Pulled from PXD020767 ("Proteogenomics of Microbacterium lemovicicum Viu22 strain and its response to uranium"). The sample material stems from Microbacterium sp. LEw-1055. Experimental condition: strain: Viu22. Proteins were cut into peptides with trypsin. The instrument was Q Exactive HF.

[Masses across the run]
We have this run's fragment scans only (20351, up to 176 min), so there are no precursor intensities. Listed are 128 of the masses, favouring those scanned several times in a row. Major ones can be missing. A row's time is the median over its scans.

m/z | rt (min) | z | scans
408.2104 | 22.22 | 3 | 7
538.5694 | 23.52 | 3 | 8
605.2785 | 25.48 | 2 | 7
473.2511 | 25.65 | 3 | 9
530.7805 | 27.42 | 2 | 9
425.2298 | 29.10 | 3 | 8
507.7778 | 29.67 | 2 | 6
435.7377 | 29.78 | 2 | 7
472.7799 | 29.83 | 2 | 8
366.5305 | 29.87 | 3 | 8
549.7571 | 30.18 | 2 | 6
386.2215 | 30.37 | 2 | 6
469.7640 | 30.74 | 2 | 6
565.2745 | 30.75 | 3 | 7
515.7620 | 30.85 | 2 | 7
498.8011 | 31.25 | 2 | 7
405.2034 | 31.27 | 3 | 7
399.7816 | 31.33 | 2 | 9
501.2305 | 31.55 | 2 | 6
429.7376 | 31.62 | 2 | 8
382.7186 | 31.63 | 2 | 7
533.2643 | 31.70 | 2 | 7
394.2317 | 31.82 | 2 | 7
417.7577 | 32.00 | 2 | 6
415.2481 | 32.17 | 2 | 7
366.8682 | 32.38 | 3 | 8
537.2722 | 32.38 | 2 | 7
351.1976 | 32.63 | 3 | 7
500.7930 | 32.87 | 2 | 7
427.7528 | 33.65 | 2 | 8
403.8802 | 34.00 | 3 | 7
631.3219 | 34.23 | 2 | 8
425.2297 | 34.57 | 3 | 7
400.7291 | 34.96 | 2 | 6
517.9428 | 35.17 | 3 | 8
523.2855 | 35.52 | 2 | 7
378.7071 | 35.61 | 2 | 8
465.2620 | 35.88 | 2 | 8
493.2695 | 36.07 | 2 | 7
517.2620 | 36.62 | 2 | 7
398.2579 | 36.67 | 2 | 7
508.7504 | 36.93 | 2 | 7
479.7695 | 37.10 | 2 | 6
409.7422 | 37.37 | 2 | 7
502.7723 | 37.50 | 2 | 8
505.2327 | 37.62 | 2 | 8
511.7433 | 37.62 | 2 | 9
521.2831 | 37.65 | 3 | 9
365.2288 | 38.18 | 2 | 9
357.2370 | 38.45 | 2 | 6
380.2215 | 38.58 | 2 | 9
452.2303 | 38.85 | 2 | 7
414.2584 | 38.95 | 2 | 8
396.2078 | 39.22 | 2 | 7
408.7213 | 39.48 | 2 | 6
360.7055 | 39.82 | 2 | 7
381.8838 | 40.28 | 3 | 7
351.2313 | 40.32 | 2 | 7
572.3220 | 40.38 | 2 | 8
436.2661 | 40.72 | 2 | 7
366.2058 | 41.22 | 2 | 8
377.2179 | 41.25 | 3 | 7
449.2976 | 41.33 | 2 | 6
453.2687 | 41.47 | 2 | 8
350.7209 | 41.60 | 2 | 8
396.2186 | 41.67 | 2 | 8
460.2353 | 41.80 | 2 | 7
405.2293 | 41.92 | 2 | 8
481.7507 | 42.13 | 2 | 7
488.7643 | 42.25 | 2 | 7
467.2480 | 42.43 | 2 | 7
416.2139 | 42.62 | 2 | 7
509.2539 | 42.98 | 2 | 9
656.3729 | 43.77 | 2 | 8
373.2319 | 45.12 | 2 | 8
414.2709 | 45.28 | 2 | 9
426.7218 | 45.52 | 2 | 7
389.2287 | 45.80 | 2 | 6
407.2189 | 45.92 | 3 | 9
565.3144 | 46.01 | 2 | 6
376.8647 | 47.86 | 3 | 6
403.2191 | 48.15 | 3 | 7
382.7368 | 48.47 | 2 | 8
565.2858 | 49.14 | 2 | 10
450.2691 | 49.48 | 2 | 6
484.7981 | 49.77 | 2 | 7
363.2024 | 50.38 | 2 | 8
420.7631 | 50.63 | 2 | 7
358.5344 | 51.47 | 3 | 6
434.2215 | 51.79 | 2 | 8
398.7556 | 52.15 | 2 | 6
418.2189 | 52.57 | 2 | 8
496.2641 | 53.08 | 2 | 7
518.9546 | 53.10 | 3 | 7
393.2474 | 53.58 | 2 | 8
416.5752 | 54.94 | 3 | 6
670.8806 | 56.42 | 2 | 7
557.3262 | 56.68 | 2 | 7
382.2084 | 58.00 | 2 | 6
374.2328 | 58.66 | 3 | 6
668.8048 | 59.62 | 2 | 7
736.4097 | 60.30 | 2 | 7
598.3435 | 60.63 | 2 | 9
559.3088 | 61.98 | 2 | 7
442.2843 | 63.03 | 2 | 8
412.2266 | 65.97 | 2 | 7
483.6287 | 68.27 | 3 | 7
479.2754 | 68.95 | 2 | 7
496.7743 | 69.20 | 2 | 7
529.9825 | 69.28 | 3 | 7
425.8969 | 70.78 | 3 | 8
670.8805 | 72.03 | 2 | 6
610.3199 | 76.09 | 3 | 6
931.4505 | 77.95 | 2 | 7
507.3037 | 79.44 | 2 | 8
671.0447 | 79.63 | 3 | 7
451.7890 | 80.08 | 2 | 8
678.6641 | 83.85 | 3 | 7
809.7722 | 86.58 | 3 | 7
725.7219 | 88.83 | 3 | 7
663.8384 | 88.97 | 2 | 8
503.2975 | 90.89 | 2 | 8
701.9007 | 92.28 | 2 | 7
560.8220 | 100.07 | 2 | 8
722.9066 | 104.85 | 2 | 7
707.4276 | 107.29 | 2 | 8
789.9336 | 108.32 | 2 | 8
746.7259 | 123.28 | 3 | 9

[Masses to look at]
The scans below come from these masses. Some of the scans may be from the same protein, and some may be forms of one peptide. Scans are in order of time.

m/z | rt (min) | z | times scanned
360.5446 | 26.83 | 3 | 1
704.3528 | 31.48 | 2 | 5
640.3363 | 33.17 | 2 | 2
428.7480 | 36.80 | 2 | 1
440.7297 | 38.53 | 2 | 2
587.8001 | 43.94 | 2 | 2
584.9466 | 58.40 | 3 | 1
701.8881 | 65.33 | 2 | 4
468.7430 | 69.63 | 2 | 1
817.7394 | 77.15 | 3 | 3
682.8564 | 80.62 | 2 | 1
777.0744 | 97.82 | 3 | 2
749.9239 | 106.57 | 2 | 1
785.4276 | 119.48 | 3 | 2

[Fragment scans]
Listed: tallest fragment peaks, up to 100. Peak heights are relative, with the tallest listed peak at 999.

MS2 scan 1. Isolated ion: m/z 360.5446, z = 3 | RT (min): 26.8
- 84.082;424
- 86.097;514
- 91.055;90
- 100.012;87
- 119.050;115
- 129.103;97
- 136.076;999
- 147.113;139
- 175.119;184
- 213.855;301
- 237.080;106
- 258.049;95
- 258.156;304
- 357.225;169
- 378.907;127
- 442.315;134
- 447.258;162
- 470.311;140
Top candidate: TRVLYGGSVK [99%]
Protein: Triosephosphate isomerase (tpiA, A0A147EZX5, Microbacterium testaceum)
Fragment annotation: 84.082 -> imm(K-NH3), 86.097 -> imm(L/I), 129.103 -> y1-H2O, 136.076 -> imm(Y), 147.113 -> y1, 258.156 -> b2, 357.225 -> b3, 442.315 -> a4, 447.258 -> y5, 470.311 -> b4

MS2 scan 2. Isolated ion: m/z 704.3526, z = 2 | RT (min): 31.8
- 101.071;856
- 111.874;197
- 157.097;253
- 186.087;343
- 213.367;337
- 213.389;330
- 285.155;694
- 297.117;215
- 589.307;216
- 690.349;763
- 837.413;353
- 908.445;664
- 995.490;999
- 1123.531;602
Top candidate: VGQQSAFTQGSAAR [99%]
Fragment annotation: 101.071 -> imm(Q), 157.097 -> b2, 186.087 -> GQ internal, 285.155 -> b3, 589.307 -> y6, 690.349 -> y7, 837.413 -> y8, 908.445 -> y9, 995.490 -> y10, 1123.531 -> y11

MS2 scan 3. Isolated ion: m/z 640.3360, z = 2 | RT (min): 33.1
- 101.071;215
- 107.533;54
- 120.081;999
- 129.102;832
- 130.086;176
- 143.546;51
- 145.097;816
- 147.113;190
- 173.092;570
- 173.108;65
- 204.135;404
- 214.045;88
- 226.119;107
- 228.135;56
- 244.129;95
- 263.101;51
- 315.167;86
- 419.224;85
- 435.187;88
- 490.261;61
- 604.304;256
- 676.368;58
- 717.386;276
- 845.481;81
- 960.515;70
Top candidate: TAFDKLNASQGK [99%]
Protein: Chaperone protein DnaK (dnaK, A0A147F7I9, Microbacterium testaceum)
Fragment annotation: 101.071 -> imm(Q), 120.081 -> imm(F), 129.102 -> y1-H2O, 130.086 -> y1-NH3, 145.097 -> a2, 147.113 -> y1, 173.092 -> b2, 204.135 -> y2, 228.135 -> LN internal, 244.129 -> DK internal, 263.101 -> FD internal, 315.167 -> y3-NH3, 419.224 -> y4, 435.187 -> b4, 490.261 -> y5, 604.304 -> y6, 676.368 -> b6, 717.386 -> y7, 845.481 -> y8, 960.515 -> y9

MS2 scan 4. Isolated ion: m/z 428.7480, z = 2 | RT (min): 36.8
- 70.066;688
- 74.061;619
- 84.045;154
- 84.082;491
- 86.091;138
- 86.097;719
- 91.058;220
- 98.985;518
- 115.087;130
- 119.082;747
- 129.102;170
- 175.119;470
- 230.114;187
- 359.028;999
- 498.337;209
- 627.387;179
Top candidate: TQEPLLR [90%]
Fragment annotation: 70.066 -> imm(P), 74.061 -> a1, 84.045 -> imm(E-H2O), 86.097 -> imm(L/I), 175.119 -> y1, 230.114 -> b2, 498.337 -> y4, 627.387 -> y5

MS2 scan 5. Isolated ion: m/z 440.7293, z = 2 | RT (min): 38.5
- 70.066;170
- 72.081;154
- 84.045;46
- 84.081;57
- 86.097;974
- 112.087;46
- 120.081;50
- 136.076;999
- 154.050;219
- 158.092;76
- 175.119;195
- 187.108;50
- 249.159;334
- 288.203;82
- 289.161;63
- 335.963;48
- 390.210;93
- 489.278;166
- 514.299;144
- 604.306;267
Top candidate: LYDVTGGR [99%]
Protein: ABC transporter (DC432_00015, A0A2T7WXD9, Microbacterium testaceum)
Fragment annotation: 72.081 -> imm(V), 86.097 -> imm(L/I), 112.087 -> imm(R-NH3), 136.076 -> imm(Y), 158.092 -> y1-NH3, 175.119 -> y1, 249.159 -> a2, 289.161 -> y3, 390.210 -> y4, 489.278 -> y5, 604.306 -> y6

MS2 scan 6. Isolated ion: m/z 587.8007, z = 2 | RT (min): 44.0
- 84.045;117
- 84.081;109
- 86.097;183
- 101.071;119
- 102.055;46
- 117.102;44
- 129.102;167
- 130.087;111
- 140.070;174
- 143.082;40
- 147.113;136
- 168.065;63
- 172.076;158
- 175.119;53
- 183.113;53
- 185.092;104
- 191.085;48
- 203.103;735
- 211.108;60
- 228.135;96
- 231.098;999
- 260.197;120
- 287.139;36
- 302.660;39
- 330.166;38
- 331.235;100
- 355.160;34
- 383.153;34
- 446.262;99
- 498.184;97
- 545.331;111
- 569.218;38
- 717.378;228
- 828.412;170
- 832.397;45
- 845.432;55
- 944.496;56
Top candidate: TEVQGDVDALK [99%]
Protein: Chaperone protein DnaK (dnaK, A0A147F7I9, Microbacterium testaceum)
Fragment annotation: 84.045 -> imm(E-H2O), 84.081 -> imm(K-NH3), 86.097 -> imm(L/I), 101.071 -> imm(Q), 102.055 -> imm(E), 129.102 -> y1-H2O, 130.087 -> y1-NH3, 147.113 -> y1, 203.103 -> a2, 228.135 -> VQ internal, 231.098 -> b2, 260.197 -> y2, 330.166 -> b3, 331.235 -> y3, 446.262 -> y4, 545.331 -> y5, 717.378 -> y7, 828.412 -> y8-NH3, 845.432 -> y8, 944.496 -> y9

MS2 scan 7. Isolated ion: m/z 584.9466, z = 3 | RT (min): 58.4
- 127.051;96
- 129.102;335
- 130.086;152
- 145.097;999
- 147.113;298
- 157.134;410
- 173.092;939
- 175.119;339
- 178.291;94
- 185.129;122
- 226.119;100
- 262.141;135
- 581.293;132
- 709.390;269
Top candidate: TALAGDDDDAVKTAFDK [85%] / anything else [15%]
Protein: Chaperone protein DnaK (dnaK, A0A147F7I9, Microbacterium testaceum)
Fragment annotation: 129.102 -> y1-H2O, 130.086 -> y1-NH3, 145.097 -> a2, 147.113 -> y1, 157.134 -> AL-CO internal, 173.092 -> b2, 185.129 -> AL internal, 262.141 -> y2, 581.293 -> y5, 709.390 -> y6

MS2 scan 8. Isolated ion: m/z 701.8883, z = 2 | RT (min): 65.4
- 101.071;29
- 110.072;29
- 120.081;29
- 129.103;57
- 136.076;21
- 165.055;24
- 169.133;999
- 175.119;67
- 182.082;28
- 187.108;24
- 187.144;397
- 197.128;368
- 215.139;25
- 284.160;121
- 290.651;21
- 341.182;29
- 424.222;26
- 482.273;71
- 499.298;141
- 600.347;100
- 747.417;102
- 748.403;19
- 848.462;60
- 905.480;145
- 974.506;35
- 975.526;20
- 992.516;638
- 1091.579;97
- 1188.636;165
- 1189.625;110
Top candidate: TIPVSGTFTPVQR [99%]
Fragment annotation: 101.071 -> imm(Q), 120.081 -> imm(F), 175.119 -> y1, 187.108 -> VS internal, 187.144 -> a2, 197.128 -> b2-H2O, 215.139 -> b2, 284.160 -> PVS internal, 341.182 -> PVSG internal, 482.273 -> y4-NH3, 499.298 -> y4, 600.347 -> y5, 747.417 -> y6, 848.462 -> y7, 905.480 -> y8, 974.506 -> y9-H2O, 992.516 -> y9, 1091.579 -> y10, 1188.636 -> y11

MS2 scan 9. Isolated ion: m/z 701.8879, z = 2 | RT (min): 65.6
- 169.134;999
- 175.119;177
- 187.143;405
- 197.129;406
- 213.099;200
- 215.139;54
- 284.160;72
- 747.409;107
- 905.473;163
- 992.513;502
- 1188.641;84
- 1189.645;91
The same precursor as scan 8 and at about the same time. The peaks in common include scan 8's b2, y1, y6, y8, y9 and y11.
Top candidate: TIPVSGTFTPVQR [90%]
Fragment annotation: 175.119 -> y1, 187.143 -> a2, 197.129 -> b2-H2O, 215.139 -> b2, 284.160 -> PVS internal, 747.409 -> y6, 905.473 -> y8, 992.513 -> y9, 1188.641 -> y11, 1189.645 -> y11 iso1

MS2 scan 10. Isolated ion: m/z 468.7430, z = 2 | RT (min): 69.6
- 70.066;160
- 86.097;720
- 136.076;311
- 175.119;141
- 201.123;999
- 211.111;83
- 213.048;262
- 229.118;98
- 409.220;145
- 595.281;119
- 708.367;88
Top candidate: DLLADYAR [99%]
Fragment annotation: 86.097 -> imm(L/I), 136.076 -> imm(Y), 175.119 -> y1, 201.123 -> a2, 211.111 -> b2-H2O, 229.118 -> b2, 409.220 -> y3, 595.281 -> y5, 708.367 -> y6

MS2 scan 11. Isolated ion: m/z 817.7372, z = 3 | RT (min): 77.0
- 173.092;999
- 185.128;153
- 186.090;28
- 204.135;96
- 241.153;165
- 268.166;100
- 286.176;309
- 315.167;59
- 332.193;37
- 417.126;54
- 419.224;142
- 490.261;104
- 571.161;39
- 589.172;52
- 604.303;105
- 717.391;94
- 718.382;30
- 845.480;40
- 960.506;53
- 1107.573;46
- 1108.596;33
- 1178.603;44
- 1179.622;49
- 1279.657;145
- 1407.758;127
Relative to scan 7, this peptide measures about 698.37 Da heavier. Recurring here: scan 7's b2. Shifted by that mass: scan 7's y1 to 845.480 (y8 here), y2 to 960.506 (y9 here), y5 to 1279.657 (y12 here), y6 to 1407.758 (y13 here).
Top candidate: TALAGDDDDAVKTAFDKLNASQGK [99%]
Protein: Chaperone protein DnaK (dnaK, A0A147F7I9, Microbacterium testaceum)
Fragment annotation: 173.092 -> b2, 185.128 -> AL internal, 204.135 -> y2, 268.166 -> b3-H2O, 286.176 -> b3, 315.167 -> y3-NH3, 332.193 -> y3, 417.126 -> DDDA internal, 419.224 -> y4, 490.261 -> y5, 604.303 -> y6, 717.391 -> y7, 845.480 -> y8, 960.506 -> y9, 1107.573 -> y10, 1178.603 -> y11, 1279.657 -> y12, 1407.758 -> y13

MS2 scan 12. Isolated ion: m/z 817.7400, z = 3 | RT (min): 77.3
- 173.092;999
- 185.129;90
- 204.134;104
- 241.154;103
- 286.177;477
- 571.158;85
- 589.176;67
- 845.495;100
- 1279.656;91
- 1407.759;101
Same precursor as scan 11 and at about the same time. Recurring here: scan 11's b2, b3, y2, y12 and y13.
Top candidate: TALAGDDDDAVKTAFDKLNASQGK [90%]
Protein: Chaperone protein DnaK (dnaK, A0A147F7I9, Microbacterium testaceum)
Fragment annotation: 173.092 -> b2, 185.129 -> AL internal, 204.134 -> y2, 286.177 -> b3, 1279.656 -> y12, 1407.759 -> y13

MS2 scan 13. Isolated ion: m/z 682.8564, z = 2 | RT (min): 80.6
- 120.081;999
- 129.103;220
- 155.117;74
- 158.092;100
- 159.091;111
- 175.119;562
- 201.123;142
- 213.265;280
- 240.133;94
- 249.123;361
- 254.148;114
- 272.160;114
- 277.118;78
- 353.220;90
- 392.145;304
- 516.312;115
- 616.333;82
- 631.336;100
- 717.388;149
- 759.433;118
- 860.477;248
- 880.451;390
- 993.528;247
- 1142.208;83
Top candidate: FEDLTKDLLDR [99%]
Protein: Chaperone protein DnaK (dnaK, A0A147F7I9, Microbacterium testaceum)
Fragment annotation: 120.081 -> imm(F), 158.092 -> y1-NH3, 175.119 -> y1, 249.123 -> a2, 277.118 -> b2, 392.145 -> b3, 516.312 -> y4, 631.336 -> y5, 759.433 -> y6, 860.477 -> y7
Probable second peptide in the scan: LGTVLYTAAEGLR (2+, m/z 682.38): 272.160 -> b3, 717.388 -> y7, 880.451 -> y8, 993.528 -> y9

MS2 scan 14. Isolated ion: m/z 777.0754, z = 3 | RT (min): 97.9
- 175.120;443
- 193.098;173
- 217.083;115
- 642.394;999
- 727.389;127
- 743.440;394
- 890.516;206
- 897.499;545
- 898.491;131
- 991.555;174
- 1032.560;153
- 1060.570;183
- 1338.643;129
Top candidate: TARPMIGLGYYDTFTPSVIAR [90%]
Fragment annotation: 175.120 -> y1, 217.083 -> DT internal, 642.394 -> y6, 727.389 -> b7, 743.440 -> y7, 890.516 -> y8, 897.499 -> b9, 991.555 -> y9, 1032.560 -> a10, 1060.570 -> b10, 1338.643 -> b12

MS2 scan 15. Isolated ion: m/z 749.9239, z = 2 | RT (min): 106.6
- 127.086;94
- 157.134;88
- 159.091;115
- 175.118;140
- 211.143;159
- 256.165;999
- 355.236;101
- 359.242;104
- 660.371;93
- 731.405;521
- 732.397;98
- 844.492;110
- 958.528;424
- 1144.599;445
Top candidate: AALVWNIATAELAR [99%]
Fragment annotation: 159.091 -> imm(W), 175.118 -> y1, 256.165 -> b3, 355.236 -> b4, 359.242 -> y3, 660.371 -> y6, 731.405 -> y7, 844.492 -> y8, 958.528 -> y9, 1144.599 -> y10

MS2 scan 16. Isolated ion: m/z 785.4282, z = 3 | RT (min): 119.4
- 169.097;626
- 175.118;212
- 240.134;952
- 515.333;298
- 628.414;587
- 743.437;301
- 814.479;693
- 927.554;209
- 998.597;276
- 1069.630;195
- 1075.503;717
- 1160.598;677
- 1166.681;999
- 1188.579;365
Top candidate: TESVRDAATSGIPAALADLGALVR [90%]
Fragment annotation: 169.097 -> PA internal, 175.118 -> y1, 240.134 -> PAA internal, 515.333 -> y5, 628.414 -> y6, 743.437 -> y7, 814.479 -> y8, 927.554 -> y9, 998.597 -> y10, 1069.630 -> y11, 1075.503 -> b11, 1166.681 -> y12, 1188.579 -> b12

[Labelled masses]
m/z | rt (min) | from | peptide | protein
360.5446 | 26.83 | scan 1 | TRVLYGGSVK | tpiA
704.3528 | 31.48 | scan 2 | VGQQSAFTQGSAAR | -
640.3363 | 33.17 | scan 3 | TAFDKLNASQGK | dnaK
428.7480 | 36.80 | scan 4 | TQEPLLR | -
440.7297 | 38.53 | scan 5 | LYDVTGGR | ABC transporter (A0A2T7WXD9)
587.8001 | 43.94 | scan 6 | TEVQGDVDALK | dnaK
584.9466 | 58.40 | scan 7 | TALAGDDDDAVKTAFDK | dnaK
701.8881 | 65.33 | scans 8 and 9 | TIPVSGTFTPVQR | -
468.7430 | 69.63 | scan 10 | DLLADYAR | -
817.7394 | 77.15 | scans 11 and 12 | TALAGDDDDAVKTAFDKLNASQGK | dnaK
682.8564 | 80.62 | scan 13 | FEDLTKDLLDR | dnaK
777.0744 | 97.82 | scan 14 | TARPMIGLGYYDTFTPSVIAR | -
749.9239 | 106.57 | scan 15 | AALVWNIATAELAR | -
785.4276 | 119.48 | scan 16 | TESVRDAATSGIPAALADLGALVR | -

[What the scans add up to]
- Scans 3, 6, 7, 11, 12 and 13: 5 peptides of Chaperone protein DnaK (dnaK, A0A147F7I9, Microbacterium testaceum). These scans cover residues 281-291 and 539-573 of its 623 residues.